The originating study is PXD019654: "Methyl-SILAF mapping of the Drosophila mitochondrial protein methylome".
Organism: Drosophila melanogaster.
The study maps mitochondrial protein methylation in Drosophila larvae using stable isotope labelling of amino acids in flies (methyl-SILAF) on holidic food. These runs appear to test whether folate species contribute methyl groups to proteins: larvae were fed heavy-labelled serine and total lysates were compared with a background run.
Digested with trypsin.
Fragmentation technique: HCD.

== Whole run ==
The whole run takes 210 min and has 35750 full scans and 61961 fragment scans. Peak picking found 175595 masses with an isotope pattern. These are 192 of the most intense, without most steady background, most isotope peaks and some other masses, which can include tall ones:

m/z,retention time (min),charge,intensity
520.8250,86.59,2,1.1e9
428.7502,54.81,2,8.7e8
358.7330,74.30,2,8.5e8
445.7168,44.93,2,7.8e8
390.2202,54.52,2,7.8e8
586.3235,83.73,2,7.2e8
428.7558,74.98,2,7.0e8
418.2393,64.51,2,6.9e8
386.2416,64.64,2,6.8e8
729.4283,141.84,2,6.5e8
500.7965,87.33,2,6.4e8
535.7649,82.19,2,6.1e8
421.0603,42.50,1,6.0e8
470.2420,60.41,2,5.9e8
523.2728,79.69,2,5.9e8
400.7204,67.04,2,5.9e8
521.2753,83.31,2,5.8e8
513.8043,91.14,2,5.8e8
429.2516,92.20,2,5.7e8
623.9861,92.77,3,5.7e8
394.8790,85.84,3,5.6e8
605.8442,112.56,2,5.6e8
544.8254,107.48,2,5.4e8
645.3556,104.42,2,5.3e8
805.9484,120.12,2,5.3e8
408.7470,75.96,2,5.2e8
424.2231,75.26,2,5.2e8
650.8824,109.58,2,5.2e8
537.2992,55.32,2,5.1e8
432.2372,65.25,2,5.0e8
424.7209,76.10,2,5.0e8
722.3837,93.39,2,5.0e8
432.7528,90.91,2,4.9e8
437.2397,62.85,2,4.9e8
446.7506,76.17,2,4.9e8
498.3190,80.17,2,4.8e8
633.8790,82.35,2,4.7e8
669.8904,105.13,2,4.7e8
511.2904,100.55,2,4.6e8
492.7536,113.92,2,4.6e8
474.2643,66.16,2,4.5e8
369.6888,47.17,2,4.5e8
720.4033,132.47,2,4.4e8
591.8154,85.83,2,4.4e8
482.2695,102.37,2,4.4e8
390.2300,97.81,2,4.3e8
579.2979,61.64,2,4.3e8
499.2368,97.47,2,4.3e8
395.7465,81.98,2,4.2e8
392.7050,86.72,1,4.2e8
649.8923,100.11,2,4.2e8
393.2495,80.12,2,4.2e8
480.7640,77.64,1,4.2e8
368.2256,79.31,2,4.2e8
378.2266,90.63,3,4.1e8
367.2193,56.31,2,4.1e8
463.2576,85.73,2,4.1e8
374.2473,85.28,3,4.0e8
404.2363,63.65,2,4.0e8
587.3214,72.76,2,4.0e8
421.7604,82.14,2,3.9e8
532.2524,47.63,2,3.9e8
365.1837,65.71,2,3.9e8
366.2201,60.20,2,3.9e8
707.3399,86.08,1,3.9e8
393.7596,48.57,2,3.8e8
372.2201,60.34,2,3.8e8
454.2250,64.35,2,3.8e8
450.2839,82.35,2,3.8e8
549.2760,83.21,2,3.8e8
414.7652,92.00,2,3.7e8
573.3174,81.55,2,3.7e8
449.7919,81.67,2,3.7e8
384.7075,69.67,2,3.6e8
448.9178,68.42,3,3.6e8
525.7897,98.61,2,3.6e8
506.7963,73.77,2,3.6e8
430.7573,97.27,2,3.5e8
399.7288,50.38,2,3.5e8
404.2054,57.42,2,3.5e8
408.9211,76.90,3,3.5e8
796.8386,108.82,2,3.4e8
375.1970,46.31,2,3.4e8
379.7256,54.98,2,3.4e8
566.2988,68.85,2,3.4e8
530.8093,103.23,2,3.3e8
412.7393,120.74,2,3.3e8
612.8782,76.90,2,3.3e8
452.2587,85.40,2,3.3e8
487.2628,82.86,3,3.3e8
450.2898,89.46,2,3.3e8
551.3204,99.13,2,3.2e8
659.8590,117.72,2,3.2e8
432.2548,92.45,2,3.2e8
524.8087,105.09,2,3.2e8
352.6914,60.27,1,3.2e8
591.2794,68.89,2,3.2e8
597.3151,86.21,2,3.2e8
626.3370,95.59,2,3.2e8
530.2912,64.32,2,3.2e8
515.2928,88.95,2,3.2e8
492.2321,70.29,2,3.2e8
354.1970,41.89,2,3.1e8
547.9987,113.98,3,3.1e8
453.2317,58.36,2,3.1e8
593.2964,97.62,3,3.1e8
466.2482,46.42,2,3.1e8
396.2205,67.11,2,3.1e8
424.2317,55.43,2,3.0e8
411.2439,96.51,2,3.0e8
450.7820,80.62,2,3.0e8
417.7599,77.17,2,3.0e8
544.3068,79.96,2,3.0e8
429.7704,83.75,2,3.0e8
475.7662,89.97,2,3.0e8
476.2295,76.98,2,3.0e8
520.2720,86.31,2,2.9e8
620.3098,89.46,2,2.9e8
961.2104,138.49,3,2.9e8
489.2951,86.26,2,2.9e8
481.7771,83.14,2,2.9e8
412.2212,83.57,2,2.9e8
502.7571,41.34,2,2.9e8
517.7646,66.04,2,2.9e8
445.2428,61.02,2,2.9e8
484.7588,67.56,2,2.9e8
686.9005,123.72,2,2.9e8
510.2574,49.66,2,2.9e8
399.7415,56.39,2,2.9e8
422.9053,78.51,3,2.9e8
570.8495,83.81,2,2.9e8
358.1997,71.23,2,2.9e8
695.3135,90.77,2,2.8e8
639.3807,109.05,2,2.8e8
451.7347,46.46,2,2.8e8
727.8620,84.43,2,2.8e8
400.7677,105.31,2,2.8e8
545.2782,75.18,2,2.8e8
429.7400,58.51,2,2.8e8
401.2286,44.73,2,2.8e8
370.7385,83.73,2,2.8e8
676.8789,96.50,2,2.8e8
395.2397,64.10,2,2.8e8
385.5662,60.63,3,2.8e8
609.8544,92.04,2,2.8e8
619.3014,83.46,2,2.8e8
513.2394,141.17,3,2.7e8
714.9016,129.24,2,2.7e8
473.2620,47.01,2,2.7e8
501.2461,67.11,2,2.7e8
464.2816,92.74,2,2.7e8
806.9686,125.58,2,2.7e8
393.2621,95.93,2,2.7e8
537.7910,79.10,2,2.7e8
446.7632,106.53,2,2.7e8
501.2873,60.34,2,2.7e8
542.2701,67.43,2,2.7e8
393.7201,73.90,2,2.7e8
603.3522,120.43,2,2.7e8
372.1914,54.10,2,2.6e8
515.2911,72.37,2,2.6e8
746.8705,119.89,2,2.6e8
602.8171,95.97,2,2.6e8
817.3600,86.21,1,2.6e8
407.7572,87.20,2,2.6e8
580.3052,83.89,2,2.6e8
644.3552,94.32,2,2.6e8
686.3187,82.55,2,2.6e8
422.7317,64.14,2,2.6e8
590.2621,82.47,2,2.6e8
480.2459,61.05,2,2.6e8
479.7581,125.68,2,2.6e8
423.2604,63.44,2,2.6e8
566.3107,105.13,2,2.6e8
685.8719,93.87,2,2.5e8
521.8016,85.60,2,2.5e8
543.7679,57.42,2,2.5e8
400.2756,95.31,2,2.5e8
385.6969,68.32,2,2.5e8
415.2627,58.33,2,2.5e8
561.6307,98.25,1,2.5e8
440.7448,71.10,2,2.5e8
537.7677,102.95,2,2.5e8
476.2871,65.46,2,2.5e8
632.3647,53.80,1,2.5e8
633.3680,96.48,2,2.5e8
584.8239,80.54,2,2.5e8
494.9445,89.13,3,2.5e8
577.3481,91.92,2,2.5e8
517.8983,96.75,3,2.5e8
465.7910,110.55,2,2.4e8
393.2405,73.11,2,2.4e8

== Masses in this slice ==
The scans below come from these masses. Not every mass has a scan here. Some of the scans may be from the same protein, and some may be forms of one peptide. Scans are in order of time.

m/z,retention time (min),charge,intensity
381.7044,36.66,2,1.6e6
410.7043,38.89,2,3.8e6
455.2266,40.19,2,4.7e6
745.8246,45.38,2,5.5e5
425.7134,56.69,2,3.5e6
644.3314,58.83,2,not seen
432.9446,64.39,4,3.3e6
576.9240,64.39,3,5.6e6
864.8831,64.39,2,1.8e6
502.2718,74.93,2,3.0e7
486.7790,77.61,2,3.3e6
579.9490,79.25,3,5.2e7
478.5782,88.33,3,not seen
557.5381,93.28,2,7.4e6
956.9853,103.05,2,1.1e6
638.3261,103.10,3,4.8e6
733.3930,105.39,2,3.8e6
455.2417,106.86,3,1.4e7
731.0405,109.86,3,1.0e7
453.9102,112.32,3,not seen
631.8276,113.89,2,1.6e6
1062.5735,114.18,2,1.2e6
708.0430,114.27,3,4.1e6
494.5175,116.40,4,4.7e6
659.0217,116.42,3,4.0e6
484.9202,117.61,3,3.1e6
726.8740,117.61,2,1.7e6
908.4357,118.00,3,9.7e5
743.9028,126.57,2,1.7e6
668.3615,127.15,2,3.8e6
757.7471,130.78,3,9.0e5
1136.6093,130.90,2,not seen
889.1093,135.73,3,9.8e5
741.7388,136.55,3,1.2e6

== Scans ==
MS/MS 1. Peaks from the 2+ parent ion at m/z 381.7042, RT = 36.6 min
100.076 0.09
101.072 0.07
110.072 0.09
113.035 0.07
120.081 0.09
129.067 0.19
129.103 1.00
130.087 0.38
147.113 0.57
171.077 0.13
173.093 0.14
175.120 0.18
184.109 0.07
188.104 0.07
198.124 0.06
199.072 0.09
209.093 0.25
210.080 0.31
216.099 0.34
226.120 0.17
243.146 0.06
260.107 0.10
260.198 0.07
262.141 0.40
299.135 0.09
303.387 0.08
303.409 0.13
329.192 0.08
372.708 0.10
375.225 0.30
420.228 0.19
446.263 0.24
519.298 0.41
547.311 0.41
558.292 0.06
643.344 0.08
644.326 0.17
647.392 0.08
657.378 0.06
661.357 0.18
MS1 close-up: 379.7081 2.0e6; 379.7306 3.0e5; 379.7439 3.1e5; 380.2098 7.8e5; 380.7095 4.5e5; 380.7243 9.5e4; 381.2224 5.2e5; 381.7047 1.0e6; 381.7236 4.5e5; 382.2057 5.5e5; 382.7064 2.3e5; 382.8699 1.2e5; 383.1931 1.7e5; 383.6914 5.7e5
Fragment annotation: 129.10 -> y1-H2O | 130.09 -> y1-NH3 | 147.11 -> y1 | 173.09 -> internal-TA | 188.10 -> a2 | 199.07 -> b2-NH3 | 216.10 -> b2 | 262.14 -> y2 | 299.14 -> b3-H2O | 375.23 -> y3 | 446.26 -> y4 | 547.31 -> y5 | 643.34 -> y6-H2O | 644.33 -> y6-NH3 | 661.36 -> y6
Possible identities:
  TNTALDK, 99%

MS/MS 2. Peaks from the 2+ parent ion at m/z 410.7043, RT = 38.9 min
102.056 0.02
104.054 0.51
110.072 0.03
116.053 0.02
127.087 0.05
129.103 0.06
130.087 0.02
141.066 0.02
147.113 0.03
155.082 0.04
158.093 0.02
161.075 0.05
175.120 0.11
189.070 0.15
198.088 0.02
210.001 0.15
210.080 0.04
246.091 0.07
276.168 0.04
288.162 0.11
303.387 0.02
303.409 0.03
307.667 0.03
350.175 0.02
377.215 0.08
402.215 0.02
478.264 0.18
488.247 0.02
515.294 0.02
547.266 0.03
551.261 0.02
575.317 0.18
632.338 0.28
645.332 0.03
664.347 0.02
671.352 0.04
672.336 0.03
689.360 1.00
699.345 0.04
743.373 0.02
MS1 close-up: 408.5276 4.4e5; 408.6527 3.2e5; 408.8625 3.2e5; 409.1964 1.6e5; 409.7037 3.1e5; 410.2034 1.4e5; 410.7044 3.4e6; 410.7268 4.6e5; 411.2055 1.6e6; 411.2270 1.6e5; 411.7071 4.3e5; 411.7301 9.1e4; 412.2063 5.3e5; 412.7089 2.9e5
Fragment annotation: 104.05 -> imm. M | 127.09 -> internal-GP-CO | 155.08 -> internal-GP | 158.09 -> y1-NH3 | 161.08 -> a2 | 175.12 -> y1 | 189.07 -> b2 | 246.09 -> b3 | 276.17 -> y2 | 288.16 -> y5^2 | 307.67 -> y6-H2O^2 | 377.22 -> y3 | 478.26 -> y4 | 575.32 -> y5 | 632.34 -> y6 | 671.35 -> y7-H2O | 672.34 -> y7-NH3 | 689.36 -> y7
Possible identities:
  MGGPTTTR, 99%

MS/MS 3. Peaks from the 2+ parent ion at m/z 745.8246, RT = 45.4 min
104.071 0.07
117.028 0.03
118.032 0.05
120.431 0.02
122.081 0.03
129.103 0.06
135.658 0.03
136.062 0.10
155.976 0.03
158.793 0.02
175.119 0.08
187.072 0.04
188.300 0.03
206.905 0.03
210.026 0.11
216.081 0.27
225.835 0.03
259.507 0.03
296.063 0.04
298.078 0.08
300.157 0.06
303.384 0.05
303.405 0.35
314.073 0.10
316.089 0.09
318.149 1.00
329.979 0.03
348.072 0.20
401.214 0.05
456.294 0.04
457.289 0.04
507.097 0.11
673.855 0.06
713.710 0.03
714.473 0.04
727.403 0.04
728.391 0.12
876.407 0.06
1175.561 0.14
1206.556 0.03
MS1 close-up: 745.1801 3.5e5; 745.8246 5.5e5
Fragment annotation: -
Possible identities: none found

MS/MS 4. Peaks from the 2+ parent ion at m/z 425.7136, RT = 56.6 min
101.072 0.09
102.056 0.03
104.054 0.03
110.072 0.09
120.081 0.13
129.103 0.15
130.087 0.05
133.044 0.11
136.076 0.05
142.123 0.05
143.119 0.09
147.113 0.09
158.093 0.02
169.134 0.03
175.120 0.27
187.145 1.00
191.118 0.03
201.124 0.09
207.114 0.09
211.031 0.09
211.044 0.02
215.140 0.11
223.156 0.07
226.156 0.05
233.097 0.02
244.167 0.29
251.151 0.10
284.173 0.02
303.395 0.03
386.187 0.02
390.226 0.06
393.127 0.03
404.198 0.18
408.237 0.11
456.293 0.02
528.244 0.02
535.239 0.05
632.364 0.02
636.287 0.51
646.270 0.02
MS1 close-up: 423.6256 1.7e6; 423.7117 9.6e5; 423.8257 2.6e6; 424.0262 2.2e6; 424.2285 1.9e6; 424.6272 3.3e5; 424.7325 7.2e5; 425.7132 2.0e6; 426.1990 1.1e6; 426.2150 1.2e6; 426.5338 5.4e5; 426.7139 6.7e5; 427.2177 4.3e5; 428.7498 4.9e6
Fragment annotation: 104.05 -> imm. M | 129.10 -> y1-H2O | 130.09 -> y1-NH3 | 133.04 -> imm. C(cam) | 147.11 -> y1 | 187.15 -> a2 | 215.14 -> b2 | 226.16 -> y2-H2O | 233.10 -> internal-TM | 244.17 -> y2 | 386.19 -> y3-H2O | 393.13 -> internal-TMC(cam) | 404.20 -> y3 | 535.24 -> y4 | 636.29 -> y5
Possible identities:
  TITMC(cam)PK, 99%

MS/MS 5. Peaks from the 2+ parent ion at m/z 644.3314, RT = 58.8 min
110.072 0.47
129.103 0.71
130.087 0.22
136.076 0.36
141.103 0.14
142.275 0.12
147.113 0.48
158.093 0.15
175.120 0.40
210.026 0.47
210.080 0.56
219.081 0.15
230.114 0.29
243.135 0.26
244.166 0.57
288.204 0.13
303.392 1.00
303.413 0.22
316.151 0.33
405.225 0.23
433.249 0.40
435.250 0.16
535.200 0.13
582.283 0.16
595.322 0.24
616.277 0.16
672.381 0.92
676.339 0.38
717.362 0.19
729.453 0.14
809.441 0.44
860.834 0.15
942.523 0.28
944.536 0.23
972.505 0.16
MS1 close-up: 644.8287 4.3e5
Fragment annotation: 110.07 -> imm. H | 136.08 -> imm. Y | 158.09 -> y1-NH3 | 175.12 -> y1 | 288.20 -> y2 | 316.15 -> b3 | 405.23 -> y7^2 | 616.28 -> b5 | 672.38 -> y6 | 809.44 -> y7 | 972.51 -> y8
Possible identities:
  SDIYHGQQAIR, 80%

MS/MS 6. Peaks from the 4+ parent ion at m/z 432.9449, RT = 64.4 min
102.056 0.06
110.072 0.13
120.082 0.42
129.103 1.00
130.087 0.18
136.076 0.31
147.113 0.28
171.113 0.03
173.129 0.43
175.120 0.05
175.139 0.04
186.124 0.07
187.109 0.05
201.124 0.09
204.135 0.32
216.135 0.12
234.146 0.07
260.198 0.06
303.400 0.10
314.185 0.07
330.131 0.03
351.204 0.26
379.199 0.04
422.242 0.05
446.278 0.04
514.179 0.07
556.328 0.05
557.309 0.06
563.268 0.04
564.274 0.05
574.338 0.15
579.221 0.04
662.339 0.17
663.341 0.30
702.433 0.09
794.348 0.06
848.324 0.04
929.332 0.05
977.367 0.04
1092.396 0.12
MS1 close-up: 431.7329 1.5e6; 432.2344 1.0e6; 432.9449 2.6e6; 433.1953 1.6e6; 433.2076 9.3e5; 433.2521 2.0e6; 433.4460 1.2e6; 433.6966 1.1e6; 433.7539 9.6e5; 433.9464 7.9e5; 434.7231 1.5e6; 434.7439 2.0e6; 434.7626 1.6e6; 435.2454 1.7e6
Fragment annotation: 102.06 -> imm. E | 110.07 -> imm. H | 120.08 -> imm. F | 129.10 -> y1-H2O | 130.09 -> y1-NH3 | 136.08 -> imm. Y | 147.11 -> y1 | 186.12 -> y2-H2O | 187.11 -> y2-NH3 | 204.14 -> y2 | 216.14 -> b2 | 351.20 -> y3 | 379.20 -> b3 | 422.24 -> y4 | 514.18 -> internal-PDGED | 579.22 -> internal-YYDH | 794.35 -> b6
Possible identities:
  SKYYDHPDGEDAFGK, 99%

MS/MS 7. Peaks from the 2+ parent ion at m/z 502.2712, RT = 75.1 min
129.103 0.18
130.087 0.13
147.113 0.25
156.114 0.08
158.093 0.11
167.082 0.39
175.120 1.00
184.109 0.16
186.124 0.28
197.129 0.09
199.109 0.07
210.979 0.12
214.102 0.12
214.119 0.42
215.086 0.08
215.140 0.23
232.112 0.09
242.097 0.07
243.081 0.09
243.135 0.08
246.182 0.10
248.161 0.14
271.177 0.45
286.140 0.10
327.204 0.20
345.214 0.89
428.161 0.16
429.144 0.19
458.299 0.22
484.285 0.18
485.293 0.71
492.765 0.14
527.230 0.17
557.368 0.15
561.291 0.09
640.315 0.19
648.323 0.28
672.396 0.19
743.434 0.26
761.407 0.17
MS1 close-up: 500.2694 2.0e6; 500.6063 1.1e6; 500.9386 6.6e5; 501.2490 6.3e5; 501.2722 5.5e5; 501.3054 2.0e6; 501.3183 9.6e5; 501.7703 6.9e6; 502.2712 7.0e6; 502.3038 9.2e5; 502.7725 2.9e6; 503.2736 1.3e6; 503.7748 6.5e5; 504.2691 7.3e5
Fragment annotation: 129.10 -> y1-H2O | 130.09 -> y1-NH3 | 147.11 -> y1 | 215.14 -> a2 | 243.14 -> b2 | 246.18 -> y2 | 561.29 -> y5 | 648.32 -> y6 | 761.41 -> y7
Possible identities:
  ELLSDAEVK, 90%
Probable co-eluting peptide: QMADVLPTK (2+), giving 248.16 -> y2 | 345.21 -> y3 | 458.30 -> y4 | 557.37 -> y5 | 672.40 -> y6 | 743.43 -> y7

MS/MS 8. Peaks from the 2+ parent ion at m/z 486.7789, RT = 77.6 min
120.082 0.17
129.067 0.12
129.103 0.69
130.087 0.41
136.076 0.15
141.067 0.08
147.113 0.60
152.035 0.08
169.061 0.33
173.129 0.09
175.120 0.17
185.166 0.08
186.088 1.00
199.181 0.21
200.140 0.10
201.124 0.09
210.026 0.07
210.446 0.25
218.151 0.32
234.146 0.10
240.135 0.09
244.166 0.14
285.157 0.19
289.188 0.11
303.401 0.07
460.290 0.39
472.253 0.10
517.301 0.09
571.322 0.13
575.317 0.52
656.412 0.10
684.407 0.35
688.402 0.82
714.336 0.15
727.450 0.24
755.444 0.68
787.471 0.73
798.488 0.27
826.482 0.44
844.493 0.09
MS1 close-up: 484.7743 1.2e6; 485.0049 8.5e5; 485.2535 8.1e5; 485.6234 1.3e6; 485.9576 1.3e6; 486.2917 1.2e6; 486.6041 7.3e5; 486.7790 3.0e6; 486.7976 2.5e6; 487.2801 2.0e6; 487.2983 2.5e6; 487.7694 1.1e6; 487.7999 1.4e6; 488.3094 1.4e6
Fragment annotation: 169.06 -> b2-NH3 | 175.12 -> y1 | 186.09 -> b2 | 285.16 -> b3 | 460.29 -> y4 | 575.32 -> y5 | 688.40 -> y6 | 787.47 -> y7
Possible identities:
  GQVLDTLAR, 99%
Probable co-eluting peptide: SLRDVLAAK (2+), giving 147.11 -> y1 | 201.12 -> b2 | 218.15 -> y2 | 289.19 -> y3 | 472.25 -> b4 | 571.32 -> b5 | 684.41 -> b6 | 755.44 -> b7 | 826.48 -> b8

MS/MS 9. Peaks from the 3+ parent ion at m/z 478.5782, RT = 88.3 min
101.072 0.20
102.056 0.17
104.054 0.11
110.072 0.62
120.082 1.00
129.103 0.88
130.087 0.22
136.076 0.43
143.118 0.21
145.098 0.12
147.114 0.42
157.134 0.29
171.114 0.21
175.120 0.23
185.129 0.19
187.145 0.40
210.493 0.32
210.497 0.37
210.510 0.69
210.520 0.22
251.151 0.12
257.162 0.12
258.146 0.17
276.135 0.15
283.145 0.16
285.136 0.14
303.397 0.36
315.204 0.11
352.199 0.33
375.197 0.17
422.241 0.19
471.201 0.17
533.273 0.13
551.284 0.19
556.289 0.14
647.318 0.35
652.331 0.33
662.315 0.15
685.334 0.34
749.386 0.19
Fragment annotation: 101.07 -> imm. Q | 102.06 -> imm. E | 110.07 -> imm. H | 120.08 -> imm. F | 129.10 -> y1-H2O | 130.09 -> y1-NH3 | 147.11 -> y1 | 187.15 -> a2 | 251.15 -> internal-LH | 257.16 -> y2-H2O | 258.15 -> y2-NH3 | 276.14 -> internal-FQ | 285.14 -> internal-HF | 352.20 -> b3 | 375.20 -> y6^2 | 422.24 -> y3 | 471.20 -> internal-HFGE | 533.27 -> y4-H2O | 551.28 -> y4 | 556.29 -> b5 | 652.33 -> y5 | 685.33 -> b6 | 749.39 -> y6
Possible identities:
  TLHFGEPTEFQK, 99%

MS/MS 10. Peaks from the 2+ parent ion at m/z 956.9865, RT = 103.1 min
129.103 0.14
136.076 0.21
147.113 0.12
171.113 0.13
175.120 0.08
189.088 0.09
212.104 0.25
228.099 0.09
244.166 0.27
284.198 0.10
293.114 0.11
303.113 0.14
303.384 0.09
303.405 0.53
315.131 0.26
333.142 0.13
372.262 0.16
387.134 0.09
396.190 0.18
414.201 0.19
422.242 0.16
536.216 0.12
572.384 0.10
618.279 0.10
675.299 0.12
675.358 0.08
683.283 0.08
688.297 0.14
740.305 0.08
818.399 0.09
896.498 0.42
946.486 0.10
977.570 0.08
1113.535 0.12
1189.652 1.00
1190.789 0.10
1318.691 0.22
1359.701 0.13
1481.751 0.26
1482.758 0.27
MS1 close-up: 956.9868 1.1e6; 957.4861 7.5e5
Fragment annotation: 129.10 -> y1-H2O | 136.08 -> imm. Y | 147.11 -> y1 | 189.09 -> b2 | 228.10 -> b3-H2O | 244.17 -> y2 | 293.11 -> internal-YE | 315.13 -> b4-H2O | 333.14 -> b4 | 372.26 -> y3 | 414.20 -> b5-H2O | 572.38 -> y5 | 618.28 -> internal-PDYLE | 977.57 -> y8 | 1189.65 -> y10 | 1318.69 -> y11 | 1481.75 -> y12 | 1482.76 -> y12 iso1
Possible identities:
  TSGSVYEPDYLESLKPK, 99%

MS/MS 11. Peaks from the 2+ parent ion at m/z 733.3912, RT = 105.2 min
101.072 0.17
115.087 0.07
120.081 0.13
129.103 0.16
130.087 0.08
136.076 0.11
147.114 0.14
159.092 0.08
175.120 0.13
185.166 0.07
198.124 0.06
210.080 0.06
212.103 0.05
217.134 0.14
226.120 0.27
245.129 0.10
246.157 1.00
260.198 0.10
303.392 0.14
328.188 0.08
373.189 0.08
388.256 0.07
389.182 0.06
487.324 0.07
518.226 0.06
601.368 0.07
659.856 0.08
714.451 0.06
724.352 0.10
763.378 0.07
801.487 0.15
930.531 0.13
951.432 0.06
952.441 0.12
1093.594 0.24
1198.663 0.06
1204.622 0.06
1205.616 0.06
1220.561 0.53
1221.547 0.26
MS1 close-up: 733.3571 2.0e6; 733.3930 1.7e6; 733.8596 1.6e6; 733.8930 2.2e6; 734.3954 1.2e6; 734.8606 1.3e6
Fragment annotation: 101.07 -> imm. Q | 120.08 -> imm. F | 129.10 -> y1-H2O | 130.09 -> y1-NH3 | 136.08 -> imm. Y | 147.11 -> y1 | 217.13 -> a2 | 245.13 -> b2 | 260.20 -> y2 | 373.19 -> b3 | 388.26 -> y3 | 389.18 -> internal-PQY | 487.32 -> y4 | 518.23 -> internal-PQYE | 601.37 -> y5 | 659.86 -> y11^2 | 714.45 -> y6 | 801.49 -> y7 | 930.53 -> y8 | 1093.59 -> y9 | 1204.62 -> y10-NH3 | 1205.62 -> y10-NH3 iso1
Possible identities:
  FPQYESLNVQIK, 99%

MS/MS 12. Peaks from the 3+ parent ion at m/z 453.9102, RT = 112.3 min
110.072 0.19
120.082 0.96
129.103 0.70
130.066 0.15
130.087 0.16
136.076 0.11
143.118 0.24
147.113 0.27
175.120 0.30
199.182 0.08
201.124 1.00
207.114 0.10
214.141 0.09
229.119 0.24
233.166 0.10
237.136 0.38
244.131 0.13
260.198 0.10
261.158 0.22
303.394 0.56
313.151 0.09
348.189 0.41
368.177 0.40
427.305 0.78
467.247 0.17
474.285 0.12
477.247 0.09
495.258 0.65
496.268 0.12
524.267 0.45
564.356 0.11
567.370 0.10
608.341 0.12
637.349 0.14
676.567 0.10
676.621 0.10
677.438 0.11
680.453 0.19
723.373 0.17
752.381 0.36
Fragment annotation: 110.07 -> imm. H | 120.08 -> imm. F | 129.10 -> y1-H2O | 130.09 -> y1-NH3 | 147.11 -> y1 | 201.12 -> internal-ID-CO | 229.12 -> internal-ID | 237.14 -> b2 | 244.13 -> y2-NH3 | 261.16 -> y2 | 348.19 -> y3 | 368.18 -> b3 | 467.25 -> b4 | 477.25 -> y4-H2O | 495.26 -> y4 | 524.27 -> b5 | 608.34 -> y5 | 637.35 -> b6 | 723.37 -> y6 | 752.38 -> b7
Possible identities:
  VHMVGIDIFSNK, 99%

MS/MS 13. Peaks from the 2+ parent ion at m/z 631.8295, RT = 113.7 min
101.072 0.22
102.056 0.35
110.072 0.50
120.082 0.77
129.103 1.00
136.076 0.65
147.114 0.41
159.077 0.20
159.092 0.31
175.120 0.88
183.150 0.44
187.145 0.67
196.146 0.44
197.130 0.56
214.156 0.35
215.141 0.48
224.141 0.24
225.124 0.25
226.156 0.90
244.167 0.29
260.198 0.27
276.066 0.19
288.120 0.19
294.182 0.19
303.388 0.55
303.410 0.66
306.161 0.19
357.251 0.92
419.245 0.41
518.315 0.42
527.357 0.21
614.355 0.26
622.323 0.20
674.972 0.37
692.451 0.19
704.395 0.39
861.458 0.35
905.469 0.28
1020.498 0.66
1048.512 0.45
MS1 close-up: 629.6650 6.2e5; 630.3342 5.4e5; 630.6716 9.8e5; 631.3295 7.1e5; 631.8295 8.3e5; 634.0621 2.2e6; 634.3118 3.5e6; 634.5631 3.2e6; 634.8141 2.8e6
Fragment annotation: 101.07 -> a1 | 159.09 -> imm. W | 175.12 -> y1 | 214.16 -> a2 | 224.14 -> b2-H2O | 225.12 -> b2-NH3 | 306.16 -> y2 | 419.25 -> y3 | 518.32 -> y4 | 622.32 -> prec-H2O^2 | 704.40 -> y5 | 905.47 -> y7 | 1020.50 -> y8
Possible identities:
  QLDSNWVLMR picked at isotope +1, 99%

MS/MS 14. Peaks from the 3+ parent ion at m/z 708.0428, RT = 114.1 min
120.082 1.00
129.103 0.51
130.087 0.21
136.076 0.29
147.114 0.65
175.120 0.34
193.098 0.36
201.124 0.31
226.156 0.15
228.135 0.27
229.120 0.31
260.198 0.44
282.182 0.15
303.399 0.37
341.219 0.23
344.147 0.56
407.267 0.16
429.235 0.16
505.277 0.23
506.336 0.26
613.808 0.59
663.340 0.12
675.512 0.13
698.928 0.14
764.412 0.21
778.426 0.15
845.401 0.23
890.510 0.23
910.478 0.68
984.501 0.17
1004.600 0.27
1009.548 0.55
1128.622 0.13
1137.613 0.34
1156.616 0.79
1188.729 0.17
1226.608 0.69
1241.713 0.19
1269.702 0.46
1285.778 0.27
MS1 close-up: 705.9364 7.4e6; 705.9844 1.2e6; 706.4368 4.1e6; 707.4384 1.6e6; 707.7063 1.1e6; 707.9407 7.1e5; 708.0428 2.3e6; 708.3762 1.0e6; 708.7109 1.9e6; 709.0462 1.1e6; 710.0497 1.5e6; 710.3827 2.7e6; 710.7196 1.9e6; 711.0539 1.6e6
Fragment annotation: 120.08 -> imm. F | 175.12 -> y1 | 201.12 -> a2 | 229.12 -> b2 | 341.22 -> internal-IVQ | 344.15 -> b3 | 613.81 -> y11^2 | 663.34 -> y12^2 | 845.40 -> y7 | 1226.61 -> y11
Possible identities:
  VEDIVQIVPGQVAHNFSNR, 90%

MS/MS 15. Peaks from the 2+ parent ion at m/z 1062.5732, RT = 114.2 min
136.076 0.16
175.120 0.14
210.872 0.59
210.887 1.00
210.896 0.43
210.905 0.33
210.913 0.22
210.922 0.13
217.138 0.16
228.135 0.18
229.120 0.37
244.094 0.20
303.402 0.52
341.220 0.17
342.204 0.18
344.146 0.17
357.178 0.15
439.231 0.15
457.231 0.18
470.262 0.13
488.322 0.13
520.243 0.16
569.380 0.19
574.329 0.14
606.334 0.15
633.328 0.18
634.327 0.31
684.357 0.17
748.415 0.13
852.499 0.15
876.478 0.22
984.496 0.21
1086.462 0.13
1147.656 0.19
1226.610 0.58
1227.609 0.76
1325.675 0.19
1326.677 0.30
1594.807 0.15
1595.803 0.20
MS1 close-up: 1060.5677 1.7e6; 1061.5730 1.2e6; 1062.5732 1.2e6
Fragment annotation: 175.12 -> y1 | 229.12 -> b2 | 344.15 -> b3 | 457.23 -> b4 | 684.36 -> b6 | 1226.61 -> y11 | 1227.61 -> y11 iso1 | 1325.68 -> y12 | 1326.68 -> y12 iso1
Possible identities:
  VEDIVQIVPGQVAHNFSNR picked at isotope +2, 85%

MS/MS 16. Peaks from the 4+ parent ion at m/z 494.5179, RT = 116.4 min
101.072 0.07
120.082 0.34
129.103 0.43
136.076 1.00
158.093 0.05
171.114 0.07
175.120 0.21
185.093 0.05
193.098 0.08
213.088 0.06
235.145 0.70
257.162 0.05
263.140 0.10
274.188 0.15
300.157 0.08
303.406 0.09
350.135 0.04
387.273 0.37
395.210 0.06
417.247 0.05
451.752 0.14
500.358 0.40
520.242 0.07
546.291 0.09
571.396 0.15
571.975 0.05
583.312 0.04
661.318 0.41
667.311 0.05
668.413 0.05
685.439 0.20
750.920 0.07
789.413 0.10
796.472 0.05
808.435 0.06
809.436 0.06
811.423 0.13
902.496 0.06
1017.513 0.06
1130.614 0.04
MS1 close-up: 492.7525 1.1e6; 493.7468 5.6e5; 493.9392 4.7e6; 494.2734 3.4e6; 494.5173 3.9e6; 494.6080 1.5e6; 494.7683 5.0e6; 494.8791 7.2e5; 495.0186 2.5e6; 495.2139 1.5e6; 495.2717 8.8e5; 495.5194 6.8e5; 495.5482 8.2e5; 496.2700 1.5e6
Fragment annotation: 136.08 -> imm. Y | 158.09 -> y1-NH3 | 175.12 -> y1 | 185.09 -> internal-PD-CO | 213.09 -> internal-PD | 235.15 -> a2 | 263.14 -> b2 | 395.21 -> y6^2 | 417.25 -> y3 | 451.75 -> y7^2 | 546.29 -> y4 | 583.31 -> internal-PDKEL | 661.32 -> y5 | 750.92 -> y12^2 | 789.41 -> y6 | 808.44 -> y13^2 | 902.50 -> y7 | 1130.61 -> y9
Possible identities:
  YVPDKELLDLKDELER, 99%
Probable co-eluting peptide: LGEYGFQNALIVR (3+), giving 171.11 -> b2 | 274.19 -> y2 | 300.16 -> b3 | 387.27 -> y3 | 500.36 -> y4 | 520.24 -> b5 | 571.40 -> y5 | 667.31 -> b6 | 685.44 -> y6

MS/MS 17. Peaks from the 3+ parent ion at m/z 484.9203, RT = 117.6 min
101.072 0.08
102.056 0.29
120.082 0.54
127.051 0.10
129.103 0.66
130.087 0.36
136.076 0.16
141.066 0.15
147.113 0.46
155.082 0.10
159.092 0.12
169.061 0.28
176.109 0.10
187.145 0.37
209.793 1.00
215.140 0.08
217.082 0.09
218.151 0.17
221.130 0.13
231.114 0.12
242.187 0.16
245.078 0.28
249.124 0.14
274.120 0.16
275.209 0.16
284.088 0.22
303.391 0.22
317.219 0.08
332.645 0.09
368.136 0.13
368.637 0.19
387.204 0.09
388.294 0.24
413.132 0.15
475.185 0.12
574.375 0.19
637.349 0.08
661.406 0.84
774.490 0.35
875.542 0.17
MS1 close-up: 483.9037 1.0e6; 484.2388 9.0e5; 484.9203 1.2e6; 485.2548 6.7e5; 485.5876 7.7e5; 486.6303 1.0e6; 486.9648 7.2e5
Fragment annotation: 102.06 -> a1 | 120.08 -> imm. F | 129.10 -> y1-H2O | 130.09 -> y1-NH3 | 147.11 -> y1 | 159.09 -> imm. W | 169.06 -> b2-H2O | 187.15 -> internal-TL-CO | 215.14 -> internal-TL | 217.08 -> internal-DE-CO | 221.13 -> internal-FT-CO | 231.11 -> internal-FT-H2O | 242.19 -> internal-LK | 245.08 -> internal-DE | 249.12 -> internal-FT | 274.12 -> internal-SW | 275.21 -> y2 | 284.09 -> b3-H2O | 387.20 -> internal-LSW | 388.29 -> y3 | 413.13 -> b4-H2O | 574.38 -> y4 | 661.41 -> y5 | 774.49 -> y6 | 875.54 -> y7
Possible identities:
  EGDEFTLSWLKK, 99%

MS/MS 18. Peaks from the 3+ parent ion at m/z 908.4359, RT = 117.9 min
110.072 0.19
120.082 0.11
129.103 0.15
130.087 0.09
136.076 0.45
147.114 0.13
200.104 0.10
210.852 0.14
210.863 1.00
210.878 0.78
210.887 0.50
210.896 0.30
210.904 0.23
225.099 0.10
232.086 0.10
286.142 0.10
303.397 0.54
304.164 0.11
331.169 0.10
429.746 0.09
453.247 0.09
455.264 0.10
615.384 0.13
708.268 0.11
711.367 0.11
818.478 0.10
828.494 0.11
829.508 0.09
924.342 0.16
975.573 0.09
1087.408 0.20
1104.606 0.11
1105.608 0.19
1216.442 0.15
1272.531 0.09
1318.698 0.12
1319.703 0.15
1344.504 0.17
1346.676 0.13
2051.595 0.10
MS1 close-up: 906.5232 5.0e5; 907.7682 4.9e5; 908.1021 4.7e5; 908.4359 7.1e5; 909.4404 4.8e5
Fragment annotation: 136.08 -> imm. Y | 304.16 -> y2 | 455.26 -> b5 | 708.27 -> y5 | 924.34 -> y7 | 1087.41 -> y8 | 1216.44 -> y9 | 1344.50 -> y10
Possible identities:
  LAQAALPEGVSLQVQEYTDDC(cam)EER picked at isotope +2, 90%

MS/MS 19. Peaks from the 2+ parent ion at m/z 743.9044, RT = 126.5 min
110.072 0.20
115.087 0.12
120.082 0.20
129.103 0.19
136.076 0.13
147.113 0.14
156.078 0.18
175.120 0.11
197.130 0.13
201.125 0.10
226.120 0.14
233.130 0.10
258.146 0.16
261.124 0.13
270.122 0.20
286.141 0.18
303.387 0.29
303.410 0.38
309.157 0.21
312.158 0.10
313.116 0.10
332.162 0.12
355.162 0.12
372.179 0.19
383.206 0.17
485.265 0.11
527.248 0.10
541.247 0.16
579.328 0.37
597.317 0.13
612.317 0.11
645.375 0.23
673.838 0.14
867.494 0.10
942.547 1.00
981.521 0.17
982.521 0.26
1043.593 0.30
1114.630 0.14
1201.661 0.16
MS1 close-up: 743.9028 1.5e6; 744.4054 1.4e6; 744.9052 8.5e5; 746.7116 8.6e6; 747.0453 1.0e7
Fragment annotation: 129.10 -> y1-H2O | 147.11 -> y1 | 201.13 -> y2-NH3 | 258.15 -> a3 | 286.14 -> b3 | 355.16 -> b4-H2O | 527.25 -> b6-H2O | 612.32 -> internal-PSIGAW | 645.38 -> y6 | 942.55 -> y9 | 1043.59 -> y10 | 1114.63 -> y11 | 1201.66 -> y12
Possible identities:
  DGLSATPSIGAWLAK, 90%

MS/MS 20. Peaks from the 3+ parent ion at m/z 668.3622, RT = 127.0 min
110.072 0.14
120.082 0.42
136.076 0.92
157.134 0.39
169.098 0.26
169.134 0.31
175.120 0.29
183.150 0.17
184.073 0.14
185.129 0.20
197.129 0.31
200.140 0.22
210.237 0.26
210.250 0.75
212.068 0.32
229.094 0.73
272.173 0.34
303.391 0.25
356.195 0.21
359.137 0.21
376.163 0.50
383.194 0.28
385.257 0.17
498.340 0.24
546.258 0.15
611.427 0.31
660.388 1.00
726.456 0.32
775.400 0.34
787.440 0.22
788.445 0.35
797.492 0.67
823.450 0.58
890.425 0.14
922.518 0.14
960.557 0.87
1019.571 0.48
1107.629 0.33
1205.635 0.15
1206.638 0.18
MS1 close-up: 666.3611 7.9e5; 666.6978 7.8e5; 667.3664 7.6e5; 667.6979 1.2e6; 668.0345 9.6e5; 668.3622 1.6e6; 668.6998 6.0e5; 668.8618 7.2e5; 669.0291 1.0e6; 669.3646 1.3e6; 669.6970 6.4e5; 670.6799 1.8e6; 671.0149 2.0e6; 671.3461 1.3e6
Fragment annotation: 120.08 -> imm. F | 136.08 -> imm. Y | 175.12 -> y1 | 200.14 -> a2 | 356.20 -> b3 | 383.19 -> internal-VDAP | 660.39 -> y5 | 823.45 -> y6 | 922.52 -> y7 | 1019.57 -> y8 | 1205.64 -> y10 | 1206.64 -> y10 iso1
Possible identities:
  NLQLNNVDAPVYPQFLR picked at isotope +2, 90%

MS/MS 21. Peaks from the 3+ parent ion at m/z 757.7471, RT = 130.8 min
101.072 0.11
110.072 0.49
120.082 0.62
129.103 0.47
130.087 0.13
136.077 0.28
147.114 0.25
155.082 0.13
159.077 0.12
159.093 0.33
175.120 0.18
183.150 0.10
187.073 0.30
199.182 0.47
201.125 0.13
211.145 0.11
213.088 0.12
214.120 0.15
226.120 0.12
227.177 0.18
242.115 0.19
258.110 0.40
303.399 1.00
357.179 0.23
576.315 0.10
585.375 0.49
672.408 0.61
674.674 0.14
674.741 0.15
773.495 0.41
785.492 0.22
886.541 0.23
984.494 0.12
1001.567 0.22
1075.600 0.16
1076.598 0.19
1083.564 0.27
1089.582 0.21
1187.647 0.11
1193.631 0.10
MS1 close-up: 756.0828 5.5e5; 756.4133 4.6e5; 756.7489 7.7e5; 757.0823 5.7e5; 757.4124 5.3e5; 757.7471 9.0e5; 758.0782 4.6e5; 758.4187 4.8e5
Fragment annotation: 101.07 -> imm. Q | 110.07 -> imm. H | 136.08 -> imm. Y | 159.09 -> imm. W | 175.12 -> y1 | 183.15 -> internal-PI-CO | 199.18 -> a2 | 201.13 -> internal-LS | 211.15 -> internal-PI | 227.18 -> b2 | 585.38 -> y5 | 672.41 -> y6 | 785.49 -> y7 | 886.54 -> y8 | 984.49 -> b8 | 1001.57 -> y9 | 1083.56 -> b9 | 1187.65 -> y10
Possible identities:
  LLNSYHQQVWDTLSPILSR picked at isotope +1, 90%

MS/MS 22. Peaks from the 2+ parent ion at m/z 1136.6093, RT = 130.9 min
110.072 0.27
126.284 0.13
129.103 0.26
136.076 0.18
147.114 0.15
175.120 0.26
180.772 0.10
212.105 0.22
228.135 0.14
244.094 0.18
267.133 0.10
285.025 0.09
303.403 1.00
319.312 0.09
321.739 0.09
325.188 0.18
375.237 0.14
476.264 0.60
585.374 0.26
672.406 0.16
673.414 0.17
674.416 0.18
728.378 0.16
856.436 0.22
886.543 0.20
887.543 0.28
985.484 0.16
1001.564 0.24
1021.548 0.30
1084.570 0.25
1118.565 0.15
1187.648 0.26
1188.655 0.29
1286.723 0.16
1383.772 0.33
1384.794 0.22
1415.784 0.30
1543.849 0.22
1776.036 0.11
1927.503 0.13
Fragment annotation: 110.07 -> imm. H | 136.08 -> imm. Y | 175.12 -> y1 | 375.24 -> y3 | 585.37 -> y5 | 672.41 -> y6 | 673.41 -> y6 iso1 | 674.42 -> y6 iso2 | 728.38 -> b6 | 856.44 -> b7 | 886.54 -> y8 | 887.54 -> y8 iso1 | 1001.56 -> y9 | 1187.65 -> y10 | 1188.66 -> y10 iso1 | 1286.72 -> y11
Possible identities:
  LLNSYHQQVWDTLSPILSR picked at isotope +2, 95%

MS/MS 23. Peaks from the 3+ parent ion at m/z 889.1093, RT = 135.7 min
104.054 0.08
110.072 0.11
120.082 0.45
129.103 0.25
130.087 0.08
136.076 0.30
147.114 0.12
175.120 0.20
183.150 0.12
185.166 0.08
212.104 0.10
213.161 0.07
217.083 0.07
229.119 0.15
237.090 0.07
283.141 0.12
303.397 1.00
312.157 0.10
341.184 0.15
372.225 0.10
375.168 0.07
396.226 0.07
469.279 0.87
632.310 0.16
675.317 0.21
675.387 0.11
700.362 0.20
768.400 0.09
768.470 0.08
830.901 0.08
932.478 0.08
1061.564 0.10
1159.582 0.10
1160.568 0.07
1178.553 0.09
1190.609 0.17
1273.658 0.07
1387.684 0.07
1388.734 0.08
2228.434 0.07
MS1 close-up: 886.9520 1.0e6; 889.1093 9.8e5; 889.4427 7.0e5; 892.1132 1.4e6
Fragment annotation: 110.07 -> imm. H | 120.08 -> imm. F | 129.10 -> y1-H2O | 130.09 -> y1-NH3 | 136.08 -> imm. Y | 147.11 -> y1 | 372.23 -> y3 | 469.28 -> y4 | 768.40 -> b7 | 1159.58 -> b10 | 1178.55 -> y10 | 1387.68 -> b12
Possible identities:
  FLHGLAEYLDLDVSDC(cam)YALPPQK picked at isotope +1, 90%

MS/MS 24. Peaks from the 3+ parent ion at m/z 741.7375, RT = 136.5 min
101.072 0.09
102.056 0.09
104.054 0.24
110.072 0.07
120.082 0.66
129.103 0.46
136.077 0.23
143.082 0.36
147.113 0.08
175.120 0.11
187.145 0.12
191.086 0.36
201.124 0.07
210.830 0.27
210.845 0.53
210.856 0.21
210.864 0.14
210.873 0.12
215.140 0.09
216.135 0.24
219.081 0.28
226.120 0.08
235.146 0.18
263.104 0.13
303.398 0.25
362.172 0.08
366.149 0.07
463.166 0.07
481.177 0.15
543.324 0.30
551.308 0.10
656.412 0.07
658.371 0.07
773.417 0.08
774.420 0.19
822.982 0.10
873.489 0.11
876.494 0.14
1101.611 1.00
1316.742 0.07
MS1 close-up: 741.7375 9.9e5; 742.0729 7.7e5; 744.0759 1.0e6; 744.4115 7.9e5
Fragment annotation: 101.07 -> imm. Q | 104.05 -> imm. M | 120.08 -> imm. F | 136.08 -> imm. Y | 175.12 -> y1 | 187.15 -> internal-LT-CO | 191.09 -> a2 | 201.12 -> internal-LS | 215.14 -> internal-LT | 216.14 -> internal-SK | 219.08 -> b2 | 226.12 -> internal-PQ | 263.10 -> internal-FD | 362.17 -> internal-FDV | 366.15 -> b3 | 463.17 -> b4-H2O | 481.18 -> b4 | 543.32 -> y5 | 551.31 -> y10^2 | 656.41 -> y6 | 876.49 -> y8 | 1101.61 -> y10 | 1316.74 -> y12
Possible identities:
  SMFDVLTLSKPQGYLPTLGR, 90%

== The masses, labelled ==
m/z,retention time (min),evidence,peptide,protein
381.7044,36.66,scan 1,TNTALDK,eEF5
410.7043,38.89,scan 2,MGGPTTTR,mRpL48
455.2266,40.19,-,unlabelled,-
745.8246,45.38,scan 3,unlabelled,-
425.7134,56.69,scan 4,TITMC(cam)PK,ApepP
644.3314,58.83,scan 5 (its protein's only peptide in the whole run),SDIYHGQQAIR (uncertain),"SD23764p (Q7JR80), if the peptide is right (rests on one peptide)"
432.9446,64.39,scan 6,SKYYDHPDGEDAFGK,ND-B14.7
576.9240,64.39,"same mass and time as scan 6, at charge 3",SKYYDHPDGEDAFGK,ND-B14.7
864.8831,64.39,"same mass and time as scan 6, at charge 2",SKYYDHPDGEDAFGK,ND-B14.7
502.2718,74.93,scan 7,ELLSDAEVK,ApepP
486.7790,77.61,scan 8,GQVLDTLAR,ApepP
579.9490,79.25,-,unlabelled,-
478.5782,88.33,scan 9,TLHFGEPTEFQK,ApepP
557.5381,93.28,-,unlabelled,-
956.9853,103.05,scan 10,TSGSVYEPDYLESLKPK,mRpL48
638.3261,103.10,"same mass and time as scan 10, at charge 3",TSGSVYEPDYLESLKPK,mRpL48
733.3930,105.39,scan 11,FPQYESLNVQIK,mRpL48
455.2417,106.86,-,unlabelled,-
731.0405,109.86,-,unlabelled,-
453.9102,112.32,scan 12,VHMVGIDIFSNK,eEF5
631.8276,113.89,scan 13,QLDSNWVLMR picked at isotope +1,ApepP
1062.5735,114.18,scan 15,VEDIVQIVPGQVAHNFSNR picked at isotope +2,ApepP
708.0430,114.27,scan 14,VEDIVQIVPGQVAHNFSNR,ApepP
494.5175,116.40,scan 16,YVPDKELLDLKDELER,mRpL48
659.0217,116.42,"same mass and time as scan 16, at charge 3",YVPDKELLDLKDELER,mRpL48
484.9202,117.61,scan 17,EGDEFTLSWLKK,ApepP
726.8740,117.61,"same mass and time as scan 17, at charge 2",EGDEFTLSWLKK,ApepP
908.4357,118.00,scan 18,LAQAALPEGVSLQVQEYTDDC(cam)EER picked at isotope +2,mRpL48
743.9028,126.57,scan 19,DGLSATPSIGAWLAK,ApepP
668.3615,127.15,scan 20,NLQLNNVDAPVYPQFLR picked at isotope +2,mRpL48
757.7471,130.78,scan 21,LLNSYHQQVWDTLSPILSR picked at isotope +1,ApepP
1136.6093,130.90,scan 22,LLNSYHQQVWDTLSPILSR picked at isotope +2,ApepP
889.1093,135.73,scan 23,FLHGLAEYLDLDVSDC(cam)YALPPQK picked at isotope +1,mRpL48
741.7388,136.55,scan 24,SMFDVLTLSKPQGYLPTLGR,ND-B14.7

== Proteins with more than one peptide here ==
- Scans 1 and 12: 2 peptides of Eukaryotic translation initiation factor 5A (eEF5, Q9GU68). These scans cover residues 57-68 and 153-159 of its 159 residues.
- Scans 2, 10, 11, 16, 18, 20 and 23: 7 peptides of Mitochondrial ribosomal protein L48, isoform A (mRpL48, Q9VQ35). These scans cover residues 26-54, 67-89, 114-154 and 156-179 of its 181 residues.
- Scans 4, 7, 8, 9, 13, 14, 15, 17, 19, 21 and 22: 9 peptides of Xaa-Pro aminopeptidase ApepP (ApepP, Q9VJG0). These scans cover residues 85-109, 423-434, 458-466, 530-548, 555-561 and 569-608 of its 613 residues.
- Scans 6 and 24: 2 peptides of NADH dehydrogenase [ubiquinone] 1 alpha subcomplex subunit 11 (ND-B14.7, Q7JYH3). These scans cover residues 6-20 and 36-55 of its 170 residues.